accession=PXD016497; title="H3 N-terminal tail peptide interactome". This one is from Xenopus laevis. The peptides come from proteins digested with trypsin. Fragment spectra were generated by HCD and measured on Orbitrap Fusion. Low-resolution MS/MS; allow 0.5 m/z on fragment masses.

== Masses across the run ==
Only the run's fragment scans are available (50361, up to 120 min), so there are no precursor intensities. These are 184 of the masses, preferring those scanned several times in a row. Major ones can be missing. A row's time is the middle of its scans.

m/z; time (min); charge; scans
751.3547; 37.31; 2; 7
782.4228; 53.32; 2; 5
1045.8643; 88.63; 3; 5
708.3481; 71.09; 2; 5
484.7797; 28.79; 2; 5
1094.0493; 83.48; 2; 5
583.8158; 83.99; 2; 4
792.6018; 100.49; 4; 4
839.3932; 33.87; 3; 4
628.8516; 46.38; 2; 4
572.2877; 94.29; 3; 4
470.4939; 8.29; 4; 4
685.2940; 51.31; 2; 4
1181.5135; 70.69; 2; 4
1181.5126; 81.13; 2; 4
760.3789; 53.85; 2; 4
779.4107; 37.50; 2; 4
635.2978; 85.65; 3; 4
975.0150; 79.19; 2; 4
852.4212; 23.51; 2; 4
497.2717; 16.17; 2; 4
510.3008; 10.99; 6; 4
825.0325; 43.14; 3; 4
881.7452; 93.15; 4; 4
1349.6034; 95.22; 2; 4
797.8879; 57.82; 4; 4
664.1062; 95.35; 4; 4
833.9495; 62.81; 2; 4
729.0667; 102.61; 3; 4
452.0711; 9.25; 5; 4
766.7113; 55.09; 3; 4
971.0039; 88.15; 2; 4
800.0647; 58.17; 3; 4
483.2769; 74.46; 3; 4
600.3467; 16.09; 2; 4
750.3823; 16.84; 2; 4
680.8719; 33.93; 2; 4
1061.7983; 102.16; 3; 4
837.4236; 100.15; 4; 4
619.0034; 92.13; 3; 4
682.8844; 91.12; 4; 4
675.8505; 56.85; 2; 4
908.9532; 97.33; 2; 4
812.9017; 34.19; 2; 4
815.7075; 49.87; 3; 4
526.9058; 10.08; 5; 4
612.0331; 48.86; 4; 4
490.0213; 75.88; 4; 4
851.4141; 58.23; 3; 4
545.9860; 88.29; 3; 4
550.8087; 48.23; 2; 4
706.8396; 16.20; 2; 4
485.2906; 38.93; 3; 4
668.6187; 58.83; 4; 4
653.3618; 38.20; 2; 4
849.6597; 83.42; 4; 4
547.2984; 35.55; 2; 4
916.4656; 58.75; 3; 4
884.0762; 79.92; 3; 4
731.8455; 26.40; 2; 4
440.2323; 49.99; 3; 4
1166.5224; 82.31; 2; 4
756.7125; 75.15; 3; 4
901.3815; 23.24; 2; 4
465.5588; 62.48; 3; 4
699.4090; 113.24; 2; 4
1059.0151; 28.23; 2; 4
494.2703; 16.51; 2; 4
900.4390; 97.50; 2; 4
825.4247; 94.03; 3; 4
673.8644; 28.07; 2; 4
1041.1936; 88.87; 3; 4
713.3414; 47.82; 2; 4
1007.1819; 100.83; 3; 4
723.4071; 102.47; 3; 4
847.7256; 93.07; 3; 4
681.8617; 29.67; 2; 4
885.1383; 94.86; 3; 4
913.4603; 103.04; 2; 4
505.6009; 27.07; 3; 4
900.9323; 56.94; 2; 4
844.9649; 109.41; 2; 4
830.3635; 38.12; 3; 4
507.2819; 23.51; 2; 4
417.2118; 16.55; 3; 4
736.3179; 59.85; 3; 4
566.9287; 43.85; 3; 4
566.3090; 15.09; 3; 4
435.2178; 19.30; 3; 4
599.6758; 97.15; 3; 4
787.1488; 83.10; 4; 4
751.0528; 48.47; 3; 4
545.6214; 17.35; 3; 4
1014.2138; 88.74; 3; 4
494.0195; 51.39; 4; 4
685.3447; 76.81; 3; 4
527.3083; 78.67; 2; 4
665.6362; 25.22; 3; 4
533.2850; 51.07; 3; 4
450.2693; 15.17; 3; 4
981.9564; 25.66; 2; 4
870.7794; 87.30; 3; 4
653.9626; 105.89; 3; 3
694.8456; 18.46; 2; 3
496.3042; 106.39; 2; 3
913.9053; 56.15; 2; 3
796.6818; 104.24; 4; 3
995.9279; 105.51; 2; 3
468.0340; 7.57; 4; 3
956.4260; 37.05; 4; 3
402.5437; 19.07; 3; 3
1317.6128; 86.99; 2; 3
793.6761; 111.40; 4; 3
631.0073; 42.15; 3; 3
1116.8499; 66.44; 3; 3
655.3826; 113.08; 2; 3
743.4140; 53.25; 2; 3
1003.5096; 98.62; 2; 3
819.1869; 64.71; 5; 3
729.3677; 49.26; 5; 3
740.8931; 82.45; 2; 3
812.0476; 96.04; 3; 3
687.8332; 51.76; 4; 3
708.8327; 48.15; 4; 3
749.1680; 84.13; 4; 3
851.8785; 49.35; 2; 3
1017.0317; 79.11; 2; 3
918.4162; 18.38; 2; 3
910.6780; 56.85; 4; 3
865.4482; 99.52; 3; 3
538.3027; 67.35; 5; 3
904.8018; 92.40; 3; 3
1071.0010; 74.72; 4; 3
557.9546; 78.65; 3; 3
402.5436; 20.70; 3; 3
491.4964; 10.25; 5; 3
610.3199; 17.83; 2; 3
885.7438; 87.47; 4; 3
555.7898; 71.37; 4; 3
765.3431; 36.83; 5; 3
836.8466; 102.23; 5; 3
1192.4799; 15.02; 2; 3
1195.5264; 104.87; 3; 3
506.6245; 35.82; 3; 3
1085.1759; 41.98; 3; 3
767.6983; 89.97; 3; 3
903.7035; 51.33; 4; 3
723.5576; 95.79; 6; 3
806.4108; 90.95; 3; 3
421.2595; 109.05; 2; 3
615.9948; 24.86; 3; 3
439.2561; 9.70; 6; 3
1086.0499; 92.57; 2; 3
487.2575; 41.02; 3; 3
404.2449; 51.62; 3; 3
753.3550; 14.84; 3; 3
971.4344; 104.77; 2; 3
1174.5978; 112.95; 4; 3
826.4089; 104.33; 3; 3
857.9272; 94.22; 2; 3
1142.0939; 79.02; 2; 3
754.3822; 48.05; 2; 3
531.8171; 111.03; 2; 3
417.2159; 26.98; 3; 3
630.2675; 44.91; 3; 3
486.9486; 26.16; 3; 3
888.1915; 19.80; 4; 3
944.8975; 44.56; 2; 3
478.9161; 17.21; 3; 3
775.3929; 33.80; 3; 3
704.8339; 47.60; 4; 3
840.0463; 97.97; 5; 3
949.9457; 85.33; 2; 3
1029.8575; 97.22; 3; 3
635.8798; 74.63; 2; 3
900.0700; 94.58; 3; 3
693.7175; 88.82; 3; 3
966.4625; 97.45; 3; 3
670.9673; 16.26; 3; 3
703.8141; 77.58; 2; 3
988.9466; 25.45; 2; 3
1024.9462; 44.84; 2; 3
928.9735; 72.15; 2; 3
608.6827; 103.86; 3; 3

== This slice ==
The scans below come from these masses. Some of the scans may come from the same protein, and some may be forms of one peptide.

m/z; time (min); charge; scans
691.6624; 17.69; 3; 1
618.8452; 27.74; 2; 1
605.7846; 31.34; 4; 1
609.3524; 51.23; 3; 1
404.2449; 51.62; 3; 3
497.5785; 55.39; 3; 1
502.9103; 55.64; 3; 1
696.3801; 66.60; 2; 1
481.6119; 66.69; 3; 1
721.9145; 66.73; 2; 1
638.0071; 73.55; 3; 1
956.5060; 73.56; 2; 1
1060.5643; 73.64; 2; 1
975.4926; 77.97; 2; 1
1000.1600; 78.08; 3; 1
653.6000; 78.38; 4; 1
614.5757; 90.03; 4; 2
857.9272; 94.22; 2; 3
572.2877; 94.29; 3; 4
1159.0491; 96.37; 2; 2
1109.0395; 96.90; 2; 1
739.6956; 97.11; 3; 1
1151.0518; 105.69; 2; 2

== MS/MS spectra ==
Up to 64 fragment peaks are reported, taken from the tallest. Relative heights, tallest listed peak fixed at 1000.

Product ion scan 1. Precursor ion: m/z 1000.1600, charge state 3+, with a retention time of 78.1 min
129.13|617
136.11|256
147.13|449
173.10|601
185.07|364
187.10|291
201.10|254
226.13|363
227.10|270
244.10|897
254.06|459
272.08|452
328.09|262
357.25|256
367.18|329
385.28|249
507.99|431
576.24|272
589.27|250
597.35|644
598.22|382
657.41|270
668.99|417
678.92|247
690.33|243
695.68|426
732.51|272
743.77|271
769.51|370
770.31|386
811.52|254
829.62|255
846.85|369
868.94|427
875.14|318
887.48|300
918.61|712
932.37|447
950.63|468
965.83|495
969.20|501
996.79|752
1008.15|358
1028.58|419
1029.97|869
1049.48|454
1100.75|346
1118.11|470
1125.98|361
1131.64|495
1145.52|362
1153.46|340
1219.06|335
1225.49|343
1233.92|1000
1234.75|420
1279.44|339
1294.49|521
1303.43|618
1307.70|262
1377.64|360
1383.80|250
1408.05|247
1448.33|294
Call: LASLFGMDQTVSGPGNESFQYTAPKQPK
Estimated probability: 99%
Source protein: peptidylprolyl isomerase (fkbp15.L, A0A8J0THH7)
Identified fragments: y1-H2O (129.13), immonium Y (136.11), y1 (147.13), b2 (185.07), y3++ (187.10), y2-H2O (226.13), y2 (244.10), b3 (272.08), a4 (357.25), b4-H2O (367.18), b4 (385.28), b6 (589.27), y5 (597.35), y7 (769.51), y15++ (846.85), y16++ (875.14), b18-H2O++ (887.48), y17++ (918.61), y8 (932.37), b11-H2O (1145.52), y23++ (1233.92), y11 (1294.49), y24++ or b13 (1307.70), y26++ (1408.05)

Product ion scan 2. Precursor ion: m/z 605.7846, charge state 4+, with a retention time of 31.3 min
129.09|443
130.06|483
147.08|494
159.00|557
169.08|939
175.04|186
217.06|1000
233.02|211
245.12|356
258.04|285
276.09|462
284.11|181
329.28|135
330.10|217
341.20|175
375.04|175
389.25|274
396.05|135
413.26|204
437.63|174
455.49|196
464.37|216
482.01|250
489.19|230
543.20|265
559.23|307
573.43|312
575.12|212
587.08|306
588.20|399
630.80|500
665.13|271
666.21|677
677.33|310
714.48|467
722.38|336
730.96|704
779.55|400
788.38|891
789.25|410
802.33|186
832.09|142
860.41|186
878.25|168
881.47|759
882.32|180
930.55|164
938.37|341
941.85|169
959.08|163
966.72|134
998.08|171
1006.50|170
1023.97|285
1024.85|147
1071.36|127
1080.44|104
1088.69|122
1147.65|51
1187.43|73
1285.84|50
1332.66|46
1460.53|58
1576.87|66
Call: LMENGNWDEANSEKQRLEEK
Estimated probability: 99%
Source protein: Oxysterol-binding protein (osbp.S, A0A8J0T6A2)
Identified fragments: y1-H2O (129.09), y1 (147.08), immonium W (159.00), a2 (217.06), b2 (245.12), y2-H2O (258.04), y2 (276.09), b6++ (330.10), y14+++ (588.20), y10++ (630.80), y11++ (666.21), y12++ (730.96), y13++ (788.38), y6 (802.33), y14++ (881.47), y7 (930.55), y15++ (938.37), y16++ (966.72), y17++ (1023.97), b9-H2O (1071.36), y18++ (1088.69), y12 (1460.53)

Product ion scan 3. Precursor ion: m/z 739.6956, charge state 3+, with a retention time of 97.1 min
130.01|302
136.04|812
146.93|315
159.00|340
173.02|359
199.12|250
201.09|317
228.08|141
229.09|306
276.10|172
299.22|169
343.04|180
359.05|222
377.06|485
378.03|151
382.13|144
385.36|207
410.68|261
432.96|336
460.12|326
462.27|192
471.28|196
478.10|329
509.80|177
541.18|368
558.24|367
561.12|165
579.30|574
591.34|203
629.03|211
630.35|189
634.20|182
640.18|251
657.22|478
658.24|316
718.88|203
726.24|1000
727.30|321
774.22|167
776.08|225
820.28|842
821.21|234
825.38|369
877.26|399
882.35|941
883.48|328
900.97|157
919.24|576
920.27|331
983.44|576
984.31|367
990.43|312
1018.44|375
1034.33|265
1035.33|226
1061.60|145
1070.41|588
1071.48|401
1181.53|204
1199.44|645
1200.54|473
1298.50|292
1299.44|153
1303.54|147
Call: WGDAGAVYVVESTGVFTTTEK
Estimated probability: 99%
Source protein: Glyceraldehyde-3-phosphate dehydrogenase (gapdh, P51469)
Identified fragments: immonium Y (136.04), y1 (146.93), immonium W (159.00), y2 (276.10), b3 (359.05), y3 (377.06), y3 13C (378.03), b8++ (410.68), y4 (478.10), b10++ (509.80), b6 (558.24), y5-H2O (561.12), y5 (579.30), y11-H2O++ (591.34), b7 (657.22), y6 (726.24), y6 13C (727.30), b8 (820.28), b8 13C (821.21), y7 (825.38), y8 (882.35), y8 13C (883.48), b9 (919.24), b9 13C (920.27), y9 (983.44), y9 13C (984.31), b10 (1018.44), y10 (1070.41), y10 13C (1071.48), y11-H2O (1181.53), y11 (1199.44), y11 13C (1200.54), y12 (1298.50), y12 13C (1299.44)

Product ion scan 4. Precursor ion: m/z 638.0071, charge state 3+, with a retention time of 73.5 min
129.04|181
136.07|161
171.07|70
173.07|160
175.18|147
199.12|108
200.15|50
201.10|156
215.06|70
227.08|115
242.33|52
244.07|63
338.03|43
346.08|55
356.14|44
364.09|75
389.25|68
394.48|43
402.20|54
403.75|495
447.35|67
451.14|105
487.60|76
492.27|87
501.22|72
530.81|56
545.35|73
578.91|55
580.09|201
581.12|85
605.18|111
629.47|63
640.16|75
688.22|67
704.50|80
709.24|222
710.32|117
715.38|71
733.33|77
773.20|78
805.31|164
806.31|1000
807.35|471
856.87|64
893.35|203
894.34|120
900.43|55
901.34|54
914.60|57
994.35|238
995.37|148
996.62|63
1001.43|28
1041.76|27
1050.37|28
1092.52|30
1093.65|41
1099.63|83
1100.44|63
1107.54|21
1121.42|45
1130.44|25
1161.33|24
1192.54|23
Call: VTIKDTFLTSPEELYR
Estimated probability: 99%
Source protein: Activator of 90 kDa heat shock protein ATPase homolog 1 (ahsa1.L, Q6GQ65)
Identified fragments: immonium Y (136.07), a2 (173.07), y1 (175.18), b2 (201.10), y2 (338.03), y3 (451.14), b9-H2O++ (501.22), y4 (580.09), y4 13C (581.12), y15+++ (605.18), y5 (709.24), y5 13C (710.32), b7 (805.31), y6 (806.31), y6 13C (807.35), y7 (893.35), y7 13C (894.34), b8-H2O (900.43), y8 (994.35), y8 13C (995.37), b9-H2O (1001.43), y9 (1107.54)

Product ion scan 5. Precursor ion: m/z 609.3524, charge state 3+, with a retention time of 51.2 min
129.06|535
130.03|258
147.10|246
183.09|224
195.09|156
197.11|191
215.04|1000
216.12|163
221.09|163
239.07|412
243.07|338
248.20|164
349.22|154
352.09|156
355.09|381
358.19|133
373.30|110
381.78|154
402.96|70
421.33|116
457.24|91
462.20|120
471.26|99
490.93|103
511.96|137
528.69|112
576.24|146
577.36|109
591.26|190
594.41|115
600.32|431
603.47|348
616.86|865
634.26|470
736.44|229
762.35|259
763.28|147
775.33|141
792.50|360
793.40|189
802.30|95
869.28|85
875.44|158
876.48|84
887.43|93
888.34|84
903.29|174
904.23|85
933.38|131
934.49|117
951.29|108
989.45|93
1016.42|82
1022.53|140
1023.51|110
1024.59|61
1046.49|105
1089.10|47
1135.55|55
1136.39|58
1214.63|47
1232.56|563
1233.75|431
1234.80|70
Call: EIITHPLFIKGDITTK
Estimated probability: 99%
Source protein: Propionyl-CoA carboxylase alpha chain, mitochondrial (pcca.L, A0A1L8HH71)
Identified fragments: y1-H2O (129.06), y1 (147.10), a2 (215.04), b2 (243.07), y2 (248.20), y3 (349.22), y7++ (381.78), b7++ (402.96), b4 (457.24), y4 (462.20), y13+++ (490.93), y9++ (511.96), y14+++ (528.69), b5-H2O (576.24), parent-H2O+++ (603.47), y11++ (616.86), y6 (634.26), y7 (762.35), y7 13C (763.28), y14++ (792.50), y8 (875.44), y8 13C (876.48), y9 (1022.53), y9 13C (1023.51), b9-H2O (1046.49), y10 (1135.55), y11-H2O (1214.63), y11 (1232.56), y11 13C (1233.75)

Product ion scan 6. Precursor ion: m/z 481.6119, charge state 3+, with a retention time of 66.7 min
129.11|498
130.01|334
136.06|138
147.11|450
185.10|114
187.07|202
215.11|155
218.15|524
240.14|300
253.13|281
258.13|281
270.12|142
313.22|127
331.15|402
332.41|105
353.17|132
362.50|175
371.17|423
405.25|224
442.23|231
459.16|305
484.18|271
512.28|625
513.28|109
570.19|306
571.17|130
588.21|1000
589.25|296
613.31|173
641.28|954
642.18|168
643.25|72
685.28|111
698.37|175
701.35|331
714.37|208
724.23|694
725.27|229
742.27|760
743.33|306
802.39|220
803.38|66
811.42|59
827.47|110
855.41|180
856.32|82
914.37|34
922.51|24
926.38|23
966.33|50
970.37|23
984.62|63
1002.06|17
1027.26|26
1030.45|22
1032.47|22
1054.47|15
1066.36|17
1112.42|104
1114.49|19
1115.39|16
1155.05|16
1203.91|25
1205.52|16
Call: LRLEETLEQLAK
Estimated probability: 99%
Source protein: Oxysterol-binding protein (osbp.S, A0A8J0T6A2)
Identified fragments: y1-H2O (129.11), b2++ (136.06), y1 (147.11), y2 (218.15), b2-NH3 (253.13), b2 (270.12), y3-H2O (313.22), y3 (331.15), y4-NH3 (442.23), y4 (459.16), b4 (512.28), b4 13C (513.28), y5 (588.21), y5 13C (589.25), b10++ or a5 (613.31), b5 (641.28), b5 13C (642.18), y6 (701.35), b6 (742.27), b6 13C (743.33), y7 (802.39), y7 13C (803.38), b7 (855.41), b7 13C (856.32), y8-NH3 (914.37), b8 (984.62), b9 (1112.42)

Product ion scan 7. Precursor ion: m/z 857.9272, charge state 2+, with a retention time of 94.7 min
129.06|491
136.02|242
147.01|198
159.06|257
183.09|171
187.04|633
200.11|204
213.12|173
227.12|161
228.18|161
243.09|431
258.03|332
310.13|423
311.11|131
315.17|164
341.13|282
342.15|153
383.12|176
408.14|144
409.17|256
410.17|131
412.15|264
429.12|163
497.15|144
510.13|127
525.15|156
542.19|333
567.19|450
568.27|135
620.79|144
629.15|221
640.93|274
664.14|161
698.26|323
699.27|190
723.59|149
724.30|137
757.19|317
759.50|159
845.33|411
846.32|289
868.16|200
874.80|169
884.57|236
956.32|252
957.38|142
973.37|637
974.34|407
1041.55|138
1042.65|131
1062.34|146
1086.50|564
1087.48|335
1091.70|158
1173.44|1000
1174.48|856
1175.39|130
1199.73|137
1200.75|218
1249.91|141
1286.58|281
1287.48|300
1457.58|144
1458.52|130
Call: DAAGNLSIQFMGTVYK
Estimated probability: 99%
Source protein: Propionyl-CoA carboxylase alpha chain, mitochondrial (pcca.L, A0A1L8HH71)
Identified fragments: y1-H2O (129.06), immonium Y (136.02), y1 (147.01), a2 (159.06), b2 (187.04), b3 (258.03), y2 (310.13), b4 (315.17), y3 (409.17), b5-NH3 (412.15), b5 (429.12), y4 (510.13), b6-NH3 (525.15), b6 (542.19), y5 (567.19), y5 13C (568.27), b7 (629.15), y6 (698.26), y6 13C (699.27), b8-H2O (724.30), y7 (845.33), y7 13C (846.32), y8 (973.37), y8 13C (974.34), y9 (1086.50), y9 13C (1087.48), y10 (1173.44), y10 13C (1174.48), y11 (1286.58), y13 (1457.58), y13 13C (1458.52)

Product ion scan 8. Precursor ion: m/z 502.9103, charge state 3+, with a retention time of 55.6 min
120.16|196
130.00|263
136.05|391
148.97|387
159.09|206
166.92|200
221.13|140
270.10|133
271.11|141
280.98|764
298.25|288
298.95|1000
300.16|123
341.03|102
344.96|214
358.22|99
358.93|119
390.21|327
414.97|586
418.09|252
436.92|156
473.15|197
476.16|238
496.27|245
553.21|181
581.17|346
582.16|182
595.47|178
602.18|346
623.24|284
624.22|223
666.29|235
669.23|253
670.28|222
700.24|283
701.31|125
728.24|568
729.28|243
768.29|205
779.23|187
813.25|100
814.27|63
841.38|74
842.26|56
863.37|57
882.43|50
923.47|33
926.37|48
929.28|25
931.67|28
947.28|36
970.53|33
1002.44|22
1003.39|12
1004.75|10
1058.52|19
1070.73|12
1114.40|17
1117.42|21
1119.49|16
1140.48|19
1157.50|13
Call: RNFYFLEM[Oxidation]NTR
Estimated probability: 99%
Source protein: Propionyl-CoA carboxylase alpha chain, mitochondrial (pcca.L, A0A1L8HH71)
Identified fragments: immonium Y (136.05), b2 (271.11), y3 or y6++ (390.21), b3 (418.09), a4 (553.21), b4 (581.17), y5 (666.29), b5 (728.24), b5 13C (729.28), y6 (779.23), b6 (841.38), y7 (926.37), b7 (970.53), b8 (1117.42)

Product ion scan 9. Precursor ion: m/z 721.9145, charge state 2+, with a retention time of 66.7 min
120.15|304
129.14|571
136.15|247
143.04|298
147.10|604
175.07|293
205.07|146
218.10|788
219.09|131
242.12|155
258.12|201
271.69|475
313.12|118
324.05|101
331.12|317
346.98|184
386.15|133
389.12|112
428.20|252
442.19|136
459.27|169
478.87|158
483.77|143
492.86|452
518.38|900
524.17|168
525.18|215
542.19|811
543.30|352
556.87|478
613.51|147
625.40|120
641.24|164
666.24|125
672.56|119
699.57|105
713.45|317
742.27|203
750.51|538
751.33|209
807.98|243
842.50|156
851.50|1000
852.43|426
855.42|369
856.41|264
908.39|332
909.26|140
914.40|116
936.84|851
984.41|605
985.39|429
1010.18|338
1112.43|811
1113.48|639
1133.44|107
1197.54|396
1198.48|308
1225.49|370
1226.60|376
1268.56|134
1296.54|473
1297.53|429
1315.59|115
Same neutral mass as scan 6, in a different charge state and at about the same time. Recurring here: scan 6's b6, b7, b8, b9, y1, y2, y3 and y4.
Call: LRLEETLEQLAK
Estimated probability: 99%
Source protein: Oxysterol-binding protein (osbp.S, A0A8J0T6A2)
Identified fragments: y1-H2O (129.14), y1 (147.10), y2 (218.10), a2 (242.12), y3-H2O (313.12), y3 (331.12), b7++ (428.20), y4-NH3 (442.19), y4 (459.27), b8++ (492.86), b9++ (556.87), b10++ or a5 (613.51), b5 (641.24), b6 (742.27), b7 (855.42), y8-NH3 (914.40), b8 (984.41), b8 13C (985.39), b9 (1112.43), b9 13C (1113.48), b10 (1225.49), b11 (1296.54), b11 13C (1297.53)

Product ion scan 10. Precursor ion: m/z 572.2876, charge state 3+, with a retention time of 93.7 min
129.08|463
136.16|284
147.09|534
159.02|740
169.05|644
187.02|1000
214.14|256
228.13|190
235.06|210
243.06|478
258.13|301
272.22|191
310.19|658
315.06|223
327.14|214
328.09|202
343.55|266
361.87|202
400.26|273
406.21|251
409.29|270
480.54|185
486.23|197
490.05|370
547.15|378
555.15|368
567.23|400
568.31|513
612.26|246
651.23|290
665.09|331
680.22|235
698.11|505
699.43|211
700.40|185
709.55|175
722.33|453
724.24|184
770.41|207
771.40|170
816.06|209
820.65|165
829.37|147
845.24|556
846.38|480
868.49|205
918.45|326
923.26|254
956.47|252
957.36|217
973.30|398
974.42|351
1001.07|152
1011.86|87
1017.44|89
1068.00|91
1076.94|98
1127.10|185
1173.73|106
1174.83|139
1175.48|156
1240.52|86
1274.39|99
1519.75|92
Same neutral mass as scan 7, in a different charge state. Recurring here: that scan's y1, y2, y3, y5, y6, y7, y8 and y10.
Call: DAAGNLSIQFMGTVYK
Estimated probability: 99%
Source protein: Propionyl-CoA carboxylase alpha chain, mitochondrial (pcca.L, A0A1L8HH71)
Identified fragments: y1-H2O (129.08), immonium Y (136.16), y1 (147.09), a2 (159.02), b2-H2O (169.05), b2 (187.02), b3 (258.13), y2 (310.19), b4 (315.06), y3 (409.29), y5 (567.23), b7-NH3 (612.26), y6-H2O (680.22), y6 (698.11), b8-H2O (724.24), y7 (845.24), y8 (973.30), b10 (1017.44), y10 (1173.73)

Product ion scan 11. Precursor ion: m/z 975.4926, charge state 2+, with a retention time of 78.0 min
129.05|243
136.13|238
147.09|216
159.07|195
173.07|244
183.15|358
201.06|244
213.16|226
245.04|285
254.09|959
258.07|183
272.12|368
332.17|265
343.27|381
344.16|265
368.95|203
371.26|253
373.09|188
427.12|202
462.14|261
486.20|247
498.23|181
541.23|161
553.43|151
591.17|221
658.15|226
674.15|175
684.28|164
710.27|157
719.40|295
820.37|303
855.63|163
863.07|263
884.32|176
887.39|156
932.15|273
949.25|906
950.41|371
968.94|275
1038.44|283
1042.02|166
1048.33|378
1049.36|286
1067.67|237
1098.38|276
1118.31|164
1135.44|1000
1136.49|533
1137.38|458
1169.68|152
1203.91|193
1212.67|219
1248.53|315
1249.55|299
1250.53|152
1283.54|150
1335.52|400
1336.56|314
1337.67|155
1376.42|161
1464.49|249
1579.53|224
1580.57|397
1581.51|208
Call: LSAVDESLSVETQEAMLK
Estimated probability: 99%
Source protein: ERO1-like protein alpha (ero1a, Q6DD71)
Identified fragments: y1-H2O (129.05), y1 (147.09), a2 (173.07), b2-H2O (183.15), b2 (201.06), b3-H2O (254.09), b3 (272.12), b4 (371.26), y3-H2O (373.09), y4 (462.14), b5 (486.20), y5 (591.17), a7 (674.15), b7-H2O (684.28), y6 (719.40), y7 (820.37), b9-H2O (884.32), y8 (949.25), y8 13C (950.41), y9 (1048.33), y9 13C (1049.36), y10 (1135.44), y10 13C (1136.49), y11 (1248.53), y11 13C (1249.55), y12 (1335.52), y12 13C (1336.56), y13 (1464.49), y14 (1579.53)

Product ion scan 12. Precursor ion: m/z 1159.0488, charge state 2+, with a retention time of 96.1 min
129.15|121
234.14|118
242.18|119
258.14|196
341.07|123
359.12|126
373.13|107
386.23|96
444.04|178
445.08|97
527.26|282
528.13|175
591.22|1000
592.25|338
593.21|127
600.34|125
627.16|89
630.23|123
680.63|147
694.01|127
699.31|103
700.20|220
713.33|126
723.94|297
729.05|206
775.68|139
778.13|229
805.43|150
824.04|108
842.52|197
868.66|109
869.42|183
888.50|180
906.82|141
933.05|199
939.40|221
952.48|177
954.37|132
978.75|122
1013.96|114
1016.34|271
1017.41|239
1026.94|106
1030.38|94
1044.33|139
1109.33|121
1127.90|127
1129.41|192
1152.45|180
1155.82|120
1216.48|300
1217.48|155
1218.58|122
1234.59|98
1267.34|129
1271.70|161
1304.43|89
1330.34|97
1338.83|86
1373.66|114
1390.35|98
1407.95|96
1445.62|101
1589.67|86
Call: VDSGIQEGSDISIFYDPM[Oxidation]ISK
Estimated probability: 99%
Source protein: Propionyl-CoA carboxylase alpha chain, mitochondrial (pcca.L, A0A1L8HH71)
Identified fragments: y2 (234.14), b4-H2O (341.07), b4 (359.12), a5 (444.04), y5 (591.22), y5 13C (592.25), b6 (600.34), y7 (869.42), y8 (1016.34), y20++ (1109.33), y9 (1129.41), y10 (1216.48), y10 13C (1217.48)

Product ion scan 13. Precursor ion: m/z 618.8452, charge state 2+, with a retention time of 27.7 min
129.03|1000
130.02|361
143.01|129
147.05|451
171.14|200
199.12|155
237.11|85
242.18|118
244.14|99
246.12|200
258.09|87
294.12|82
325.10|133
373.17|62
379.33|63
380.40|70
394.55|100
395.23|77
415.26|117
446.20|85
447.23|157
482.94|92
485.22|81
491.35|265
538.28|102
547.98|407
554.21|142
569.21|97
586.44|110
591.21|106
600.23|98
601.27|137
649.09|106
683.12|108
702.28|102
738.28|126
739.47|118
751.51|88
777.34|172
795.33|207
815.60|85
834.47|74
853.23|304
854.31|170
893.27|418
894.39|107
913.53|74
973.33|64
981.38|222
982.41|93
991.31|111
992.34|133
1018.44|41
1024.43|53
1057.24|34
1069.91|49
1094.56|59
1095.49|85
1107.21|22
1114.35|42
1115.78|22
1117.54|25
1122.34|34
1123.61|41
Call: AALKDYETVVK
Estimated probability: 99%
Source protein: Serine/threonine-protein phosphatase (XELAEV_18042357mg, A0A974C404)
Identified fragments: y1-H2O (129.03), b2 (143.01), y1 (147.05), y2 (246.12), y4 (446.20), y8++ (491.35), y9++ (547.98), y6 (738.28), y7 (853.23), y7 13C (854.31), b9-H2O (973.33), y8 (981.38), y8 13C (982.41), b9 (991.31), y9 (1094.56)

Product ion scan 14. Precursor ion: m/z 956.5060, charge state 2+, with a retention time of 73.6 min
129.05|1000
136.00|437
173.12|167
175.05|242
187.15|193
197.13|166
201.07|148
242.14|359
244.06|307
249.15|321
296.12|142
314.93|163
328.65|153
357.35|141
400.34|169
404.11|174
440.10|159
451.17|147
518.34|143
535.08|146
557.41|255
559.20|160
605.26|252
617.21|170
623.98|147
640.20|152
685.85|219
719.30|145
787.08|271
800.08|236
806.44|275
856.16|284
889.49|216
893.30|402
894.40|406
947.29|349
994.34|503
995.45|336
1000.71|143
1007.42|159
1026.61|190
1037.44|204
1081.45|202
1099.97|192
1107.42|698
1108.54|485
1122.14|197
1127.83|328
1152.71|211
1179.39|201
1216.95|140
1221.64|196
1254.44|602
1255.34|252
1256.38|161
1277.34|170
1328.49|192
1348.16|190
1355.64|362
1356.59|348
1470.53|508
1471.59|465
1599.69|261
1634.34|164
The same neutral mass as scan 4, at another charge and at about the same time. Recurring here: scan 4's b2, y1, y3, y6, y7, y8 and y9.
Call: VTIKDTFLTSPEELYR
Estimated probability: 99%
Source protein: Activator of 90 kDa heat shock protein ATPase homolog 1 (ahsa1.L, Q6GQ65)
Identified fragments: immonium Y (136.00), a2 (173.12), y1 (175.05), b2 (201.07), b3-H2O (296.12), y3 (451.17), b5 (557.41), b6-H2O (640.20), y13++ (800.08), y6 (806.44), y7 (893.30), parent-H2O++ (947.29), y8 (994.34), y8 13C (995.45), y9 (1107.42), y9 13C (1108.54), y10 (1254.44), y10 13C (1255.34), y11 (1355.64), y11 13C (1356.59), y12 (1470.53), y12 13C (1471.59)

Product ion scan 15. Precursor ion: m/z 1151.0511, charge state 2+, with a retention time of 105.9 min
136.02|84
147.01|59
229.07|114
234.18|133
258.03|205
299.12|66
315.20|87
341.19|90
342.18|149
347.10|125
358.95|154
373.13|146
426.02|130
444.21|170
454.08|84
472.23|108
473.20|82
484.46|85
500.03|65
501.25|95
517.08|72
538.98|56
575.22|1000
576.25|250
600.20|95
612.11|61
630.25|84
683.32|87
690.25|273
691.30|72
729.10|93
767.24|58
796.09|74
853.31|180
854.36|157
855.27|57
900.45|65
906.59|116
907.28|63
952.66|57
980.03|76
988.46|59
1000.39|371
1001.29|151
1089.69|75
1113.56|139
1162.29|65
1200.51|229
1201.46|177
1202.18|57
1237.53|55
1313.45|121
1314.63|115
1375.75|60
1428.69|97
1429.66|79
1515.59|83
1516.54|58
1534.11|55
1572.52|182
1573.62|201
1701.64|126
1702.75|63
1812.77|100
Relative to scan 12, the neutral mass is about 16.00 Da lighter. The peaks in common include that scan's b4, b6 and y2. Moved by the same mass: that scan's y5 to 575.22, y7 to 853.31, y8 to 1000.39, y9 to 1113.56, y10 to 1200.51.
Call: VDSGIQEGSDISIFYDPMISK
Estimated probability: 99%
Source protein: Propionyl-CoA carboxylase alpha chain, mitochondrial (pcca.L, A0A1L8HH71)
Identified fragments: immonium Y (136.02), y1 (147.01), y2 (234.18), b4-H2O (341.19), y3 (347.10), b4 (358.95), a5 (444.21), b5-H2O (454.08), b5 (472.23), y5 (575.22), y5 13C (576.25), b6 (600.20), y6 (690.25), y6 13C (691.30), b7 (729.10), y7 (853.31), y16-H2O++ (906.59), b10 (988.46), y8 (1000.39), y8 13C (1001.29), y9 (1113.56), y10 (1200.51), y10 13C (1201.46), y11 (1313.45), y11 13C (1314.63), y12 (1428.69), y12 13C (1429.66), y13 (1515.59), y13 13C (1516.54), y14 (1572.52), y14 13C (1573.62), y15 (1701.64), y15 13C (1702.75), y16-NH3 (1812.77)

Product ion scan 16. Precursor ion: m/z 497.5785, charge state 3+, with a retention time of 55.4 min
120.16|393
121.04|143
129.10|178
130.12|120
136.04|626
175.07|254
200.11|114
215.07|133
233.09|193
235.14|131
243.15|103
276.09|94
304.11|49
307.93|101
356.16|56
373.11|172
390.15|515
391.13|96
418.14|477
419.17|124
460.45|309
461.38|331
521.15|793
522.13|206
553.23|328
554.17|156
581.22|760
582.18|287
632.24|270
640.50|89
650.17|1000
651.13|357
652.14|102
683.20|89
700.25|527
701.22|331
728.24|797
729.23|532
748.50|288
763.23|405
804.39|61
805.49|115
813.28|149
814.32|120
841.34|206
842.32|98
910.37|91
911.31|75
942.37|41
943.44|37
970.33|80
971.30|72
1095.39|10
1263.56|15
Relative to scan 8, the neutral mass is about 16.00 Da lighter. Shared peaks include that scan's b3, b4, b5, b6 and b7. Shifted by that mass: that scan's y5 to 650.17, y6 to 763.23, y7 to 910.37.
Call: RNFYFLEMNTR
Estimated probability: 99%
Source protein: Propionyl-CoA carboxylase alpha chain, mitochondrial (pcca.L, A0A1L8HH71)
Identified fragments: immonium F (120.16), a1 (129.10), immonium Y (136.04), y1 (175.07), a2 (243.15), y2 (276.09), y3-NH3 or y6-H2O++ (373.11), y3 (390.15), y3 13C (391.13), b3 (418.14), b3 13C (419.17), y4 (521.15), y4 13C (522.13), a4 (553.23), b4 (581.22), b4 13C (582.18), y5-H2O (632.24), y5 (650.17), y5 13C (651.13), b5 (728.24), y6 (763.23), b6 (841.34), b6 13C (842.32), y7 (910.37), a7 (942.37), b7 (970.33)

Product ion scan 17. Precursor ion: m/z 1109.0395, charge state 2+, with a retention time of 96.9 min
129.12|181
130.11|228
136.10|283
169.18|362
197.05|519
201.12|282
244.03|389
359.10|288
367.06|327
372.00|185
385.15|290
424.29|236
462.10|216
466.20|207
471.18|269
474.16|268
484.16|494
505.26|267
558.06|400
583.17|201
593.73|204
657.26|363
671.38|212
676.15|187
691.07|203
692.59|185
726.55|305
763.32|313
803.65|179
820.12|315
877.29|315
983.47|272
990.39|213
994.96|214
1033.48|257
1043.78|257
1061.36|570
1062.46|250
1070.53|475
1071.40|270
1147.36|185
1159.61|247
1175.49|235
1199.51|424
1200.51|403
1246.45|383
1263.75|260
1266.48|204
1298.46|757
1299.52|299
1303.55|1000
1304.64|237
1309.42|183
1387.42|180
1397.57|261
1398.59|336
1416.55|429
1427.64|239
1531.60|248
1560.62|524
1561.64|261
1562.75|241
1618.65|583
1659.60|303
The same neutral mass as scan 3, in a different charge state and at about the same time. Recurring here: that scan's b6, b7, b8, y6, y9, y10, y11 and y12.
Call: WGDAGAVYVVESTGVFTTTEK
Estimated probability: 99%
Source protein: Glyceraldehyde-3-phosphate dehydrogenase (gapdh, P51469)
Identified fragments: y1-H2O (129.12), immonium Y (136.10), b2 (244.03), b3 (359.10), b6 (558.06), b7 (657.26), y6 (726.55), b8 (820.12), y9 (983.47), a10 (990.39), y10 (1070.53), y10 13C (1071.40), b11 (1147.36), y11 (1199.51), y11 13C (1200.51), y12 (1298.46), y12 13C (1299.52), y13 (1397.57), y14 (1560.62), y14 13C (1561.64), y15 (1659.60)

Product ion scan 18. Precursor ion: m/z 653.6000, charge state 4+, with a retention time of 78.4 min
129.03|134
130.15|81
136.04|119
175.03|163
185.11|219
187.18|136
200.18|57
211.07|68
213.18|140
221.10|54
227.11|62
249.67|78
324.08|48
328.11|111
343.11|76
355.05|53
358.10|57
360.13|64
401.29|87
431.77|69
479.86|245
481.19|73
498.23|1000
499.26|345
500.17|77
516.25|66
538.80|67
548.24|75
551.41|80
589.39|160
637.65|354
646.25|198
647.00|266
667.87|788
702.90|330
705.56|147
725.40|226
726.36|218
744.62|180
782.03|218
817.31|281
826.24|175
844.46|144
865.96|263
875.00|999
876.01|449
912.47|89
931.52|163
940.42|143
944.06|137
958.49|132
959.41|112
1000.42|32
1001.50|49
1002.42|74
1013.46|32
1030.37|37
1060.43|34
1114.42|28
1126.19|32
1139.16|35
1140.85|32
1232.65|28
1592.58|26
Call: RM[Oxidation]EDALDNYVIRGVTHNIPLLR
Estimated probability: 99%
Source protein: Propionyl-CoA carboxylase alpha chain, mitochondrial (pcca.L, A0A1L8HH71)
Identified fragments: a1 (129.03), immonium Y (136.04), y1 (175.03), y4++ (249.67), y3 (401.29), y7++ (431.77), y4 (498.23), y4 13C (499.26), b4 (548.24), y15+++ (589.39), b17+++ (667.87), b18+++ (705.56), y6 (725.40), y13++ (744.62), y14++ (826.24), y7-H2O (844.46), y16-H2O++ (931.52), y16++ (940.42), b16++ (944.06)

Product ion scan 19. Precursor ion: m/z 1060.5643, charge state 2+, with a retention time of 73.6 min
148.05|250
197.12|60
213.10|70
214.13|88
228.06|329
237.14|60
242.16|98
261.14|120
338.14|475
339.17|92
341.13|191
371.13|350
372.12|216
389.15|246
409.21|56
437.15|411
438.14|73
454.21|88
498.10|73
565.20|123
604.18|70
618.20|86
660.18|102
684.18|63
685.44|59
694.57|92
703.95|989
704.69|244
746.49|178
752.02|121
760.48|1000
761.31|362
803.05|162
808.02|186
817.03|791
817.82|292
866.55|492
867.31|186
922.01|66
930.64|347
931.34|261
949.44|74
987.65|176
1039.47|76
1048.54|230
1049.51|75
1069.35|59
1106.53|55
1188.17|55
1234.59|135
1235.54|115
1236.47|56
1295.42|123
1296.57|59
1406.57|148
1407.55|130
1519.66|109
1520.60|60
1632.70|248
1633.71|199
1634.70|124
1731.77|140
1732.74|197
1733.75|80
Call: SLHVKPGETVGEGDLLVQLE
Estimated probability: 99%
Source protein: Propionyl-CoA carboxylase alpha chain, mitochondrial (pcca.L, A0A1L8HH71)
Identified fragments: y1 (148.05), y2 (261.14), b3 (338.14), y3-H2O (371.13), y3 (389.15), a4 (409.21), b4 (437.15), b4 13C (438.14), b5 (565.20), b14++ (703.95), b15++ (760.48), b16++ (817.03), b17++ (866.55), b18++ (930.64), b9-H2O (931.34), b9 (949.44), b10 (1048.54), b10 13C (1049.51), b12 (1234.59), b12 13C (1235.54), b14 (1406.57), b14 13C (1407.55), b15 (1519.66), b15 13C (1520.60), b16 (1632.70), b16 13C (1633.71), b17 (1731.77)

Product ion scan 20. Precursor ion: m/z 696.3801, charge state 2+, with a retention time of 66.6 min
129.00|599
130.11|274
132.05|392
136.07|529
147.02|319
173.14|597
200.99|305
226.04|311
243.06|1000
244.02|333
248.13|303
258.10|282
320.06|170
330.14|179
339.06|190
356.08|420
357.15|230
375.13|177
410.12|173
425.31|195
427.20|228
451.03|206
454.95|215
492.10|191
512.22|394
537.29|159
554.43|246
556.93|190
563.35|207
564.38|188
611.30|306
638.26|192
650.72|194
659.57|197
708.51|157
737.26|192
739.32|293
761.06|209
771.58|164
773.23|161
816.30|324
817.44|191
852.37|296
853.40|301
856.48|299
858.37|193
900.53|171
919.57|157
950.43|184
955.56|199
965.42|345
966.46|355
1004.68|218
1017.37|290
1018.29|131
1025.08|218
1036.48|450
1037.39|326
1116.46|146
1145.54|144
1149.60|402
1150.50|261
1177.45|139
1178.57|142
Call: NQLAILQVSYDK
Estimated probability: 99%
Source protein: Optineurin (optn.S, A1L2U3)
Identified fragments: y1-H2O (129.00), immonium Y (136.07), y1 (147.02), b2-NH3 (226.04), b2 (243.06), b3-NH3 (339.06), b3 (356.08), b4-NH3 (410.12), b4 (427.20), y4 (512.22), y5 (611.30), y6 (739.32), y7 (852.37), b9-NH3 (950.43), y8 (965.42), y9 (1036.48), y9 13C (1037.39), y10 (1149.60), y10 13C (1150.50)

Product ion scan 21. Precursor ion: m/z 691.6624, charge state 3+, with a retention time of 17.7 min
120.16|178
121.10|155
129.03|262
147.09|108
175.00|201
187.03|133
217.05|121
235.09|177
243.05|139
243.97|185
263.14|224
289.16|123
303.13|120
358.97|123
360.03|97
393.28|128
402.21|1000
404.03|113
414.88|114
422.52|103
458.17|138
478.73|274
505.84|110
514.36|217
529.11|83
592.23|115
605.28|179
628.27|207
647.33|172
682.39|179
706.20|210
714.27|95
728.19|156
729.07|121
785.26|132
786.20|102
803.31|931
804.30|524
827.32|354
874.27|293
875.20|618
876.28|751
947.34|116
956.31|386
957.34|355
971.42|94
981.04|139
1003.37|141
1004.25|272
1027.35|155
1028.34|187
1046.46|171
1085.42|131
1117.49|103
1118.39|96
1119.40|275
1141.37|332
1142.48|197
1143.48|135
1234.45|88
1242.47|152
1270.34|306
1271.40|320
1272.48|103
Call: [Acetyl]-AEEERAVEAGGEPTSNKEK
Estimated probability: 99%
Source protein: Serine/threonine-protein phosphatase (XELAEV_18042357mg, A0A974C404)
Identified fragments: y1-H2O (129.03), y1 (147.09), b2 (243.05), y5++ (303.13), y7++ (402.21), y3 (404.03), b8++ (478.73), b9++ (514.36), y5 (605.28), y6 (706.20), b6 (728.19), y7-H2O (785.26), y7 (803.31), y7 13C (804.30), b7 (827.32), b8 (956.31), b9 (1027.35), y10-H2O (1028.34), y10 (1046.46), y11 (1117.49), b11 (1141.37), b11 13C (1142.48), b12 (1270.34)

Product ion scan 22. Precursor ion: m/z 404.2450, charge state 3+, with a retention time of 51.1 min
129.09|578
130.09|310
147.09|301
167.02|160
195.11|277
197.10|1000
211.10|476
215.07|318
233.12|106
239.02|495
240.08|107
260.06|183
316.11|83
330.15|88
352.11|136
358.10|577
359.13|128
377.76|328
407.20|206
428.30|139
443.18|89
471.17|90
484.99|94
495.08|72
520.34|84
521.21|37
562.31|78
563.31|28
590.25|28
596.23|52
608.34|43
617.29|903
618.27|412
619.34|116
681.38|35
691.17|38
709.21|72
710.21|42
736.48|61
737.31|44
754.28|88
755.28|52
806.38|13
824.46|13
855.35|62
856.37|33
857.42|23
Relative to scan 5, this peptide measures about 615.32 Da lighter. Recurring here: scan 5's y1. Shifted by that mass, divided by the ion's charge: that scan's y8 to 260.06 (y2 here), y9 to 407.20 (y3 here), y10 to 520.34 (y4 here), y11 to 617.29 (y5 here), y14++ to 484.99 (y8++ here).
Call: EIITHPLFIK
Estimated probability: 99%
Source protein: Propionyl-CoA carboxylase alpha chain, mitochondrial (pcca.L, A0A1L8HH71)
Identified fragments: y1-H2O (129.09), y1 (147.09), a2 (215.07), y2 (260.06), y6++ (377.76), y3 (407.20), y7++ (428.30), y8++ (484.99), y4 (520.34), y4 13C (521.21), y5 (617.29), y5 13C (618.27), b6 (691.17), y6 (754.28), y6 13C (755.28), y7 (855.35), y7 13C (856.37)

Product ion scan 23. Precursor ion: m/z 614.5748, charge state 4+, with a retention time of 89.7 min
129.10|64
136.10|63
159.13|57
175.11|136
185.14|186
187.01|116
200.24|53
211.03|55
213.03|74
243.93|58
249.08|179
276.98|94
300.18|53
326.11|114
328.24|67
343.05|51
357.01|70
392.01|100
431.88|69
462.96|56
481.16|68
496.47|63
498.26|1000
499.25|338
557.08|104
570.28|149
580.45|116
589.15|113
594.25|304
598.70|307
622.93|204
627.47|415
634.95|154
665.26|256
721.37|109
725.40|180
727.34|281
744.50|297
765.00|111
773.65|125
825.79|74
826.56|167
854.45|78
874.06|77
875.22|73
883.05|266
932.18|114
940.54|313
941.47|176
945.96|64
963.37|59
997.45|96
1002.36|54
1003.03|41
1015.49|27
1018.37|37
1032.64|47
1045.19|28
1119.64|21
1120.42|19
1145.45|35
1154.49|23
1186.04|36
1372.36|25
Against scan 18, this peptide measures about 156.10 Da lighter. Recurring here: that scan's y1, y4, y6, y7++, y13++, y15+++ and y16++. Shifted by that mass: scan 18's b4 to 392.01 (b3 here).
Call: M[Oxidation]EDALDNYVIRGVTHNIPLLR
Estimated probability: 99%
Source protein: Propionyl-CoA carboxylase alpha chain, mitochondrial (pcca.L, A0A1L8HH71)
Identified fragments: immonium Y (136.10), y1 (175.11), a2 (249.08), b2 (276.98), b3 (392.01), y7++ (431.88), b4 (462.96), y4 (498.26), y4 13C (499.25), y15+++ (589.15), y5-NH3 (594.25), y16+++ (627.47), y17+++ (665.26), y6 (725.40), y19+++ (727.34), y13++ (744.50), y15-H2O++ (874.06), y15++ (883.05), y16++ (940.54), y8 (963.37), y17++ (997.45), y18++ (1032.64), y10 (1119.64), y20++ (1154.49)

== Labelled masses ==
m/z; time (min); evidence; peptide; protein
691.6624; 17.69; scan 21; [Acetyl]-AEEERAVEAGGEPTSNKEK; Serine/threonine-protein phosphatase (A0A974C404)
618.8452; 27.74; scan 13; AALKDYETVVK; Serine/threonine-protein phosphatase (A0A974C404)
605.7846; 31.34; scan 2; LMENGNWDEANSEKQRLEEK; osbp.S
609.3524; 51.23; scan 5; EIITHPLFIKGDITTK; pcca.L
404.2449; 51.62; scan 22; EIITHPLFIK; pcca.L
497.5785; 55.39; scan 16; RNFYFLEMNTR; pcca.L
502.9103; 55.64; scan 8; RNFYFLEM[Oxidation]NTR; pcca.L
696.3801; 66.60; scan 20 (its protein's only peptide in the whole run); NQLAILQVSYDK; optn.S (rests on one peptide)
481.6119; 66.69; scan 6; LRLEETLEQLAK; osbp.S
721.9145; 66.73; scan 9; LRLEETLEQLAK; osbp.S
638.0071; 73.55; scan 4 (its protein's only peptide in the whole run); VTIKDTFLTSPEELYR; ahsa1.L (rests on one peptide)
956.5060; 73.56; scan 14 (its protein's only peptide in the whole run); VTIKDTFLTSPEELYR; ahsa1.L (rests on one peptide)
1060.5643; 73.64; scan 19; SLHVKPGETVGEGDLLVQLE; pcca.L
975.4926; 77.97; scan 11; LSAVDESLSVETQEAMLK; ero1a
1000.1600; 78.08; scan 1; LASLFGMDQTVSGPGNESFQYTAPKQPK; fkbp15.L
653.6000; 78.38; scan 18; RM[Oxidation]EDALDNYVIRGVTHNIPLLR; pcca.L
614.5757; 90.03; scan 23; M[Oxidation]EDALDNYVIRGVTHNIPLLR; pcca.L
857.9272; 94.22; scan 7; DAAGNLSIQFMGTVYK; pcca.L
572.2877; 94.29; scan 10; DAAGNLSIQFMGTVYK; pcca.L
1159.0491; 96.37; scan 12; VDSGIQEGSDISIFYDPM[Oxidation]ISK; pcca.L
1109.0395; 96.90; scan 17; WGDAGAVYVVESTGVFTTTEK; gapdh
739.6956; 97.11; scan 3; WGDAGAVYVVESTGVFTTTEK; gapdh
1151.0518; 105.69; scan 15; VDSGIQEGSDISIFYDPMISK; pcca.L

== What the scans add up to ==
- Scans 2, 6 and 9: 2 peptides of Oxysterol-binding protein (osbp.S, A0A8J0T6A2). These scans cover residues 351-362 and 767-786 of its 851 residues.
- Scans 5, 7, 8, 10, 12, 15, 16, 18, 19, 22 and 23: 8 peptides of Propionyl-CoA carboxylase alpha chain, mitochondrial (pcca.L, A0A1L8HH71). These scans cover residues 339-349, 427-447, 461-498, 616-631 and 705-724 of its 724 residues.
- Scans 13 and 21: 2 peptides of Serine/threonine-protein phosphatase (XELAEV_18042357mg, A0A974C404). These scans cover residues 20-38 and 126-136 of its 511 residues.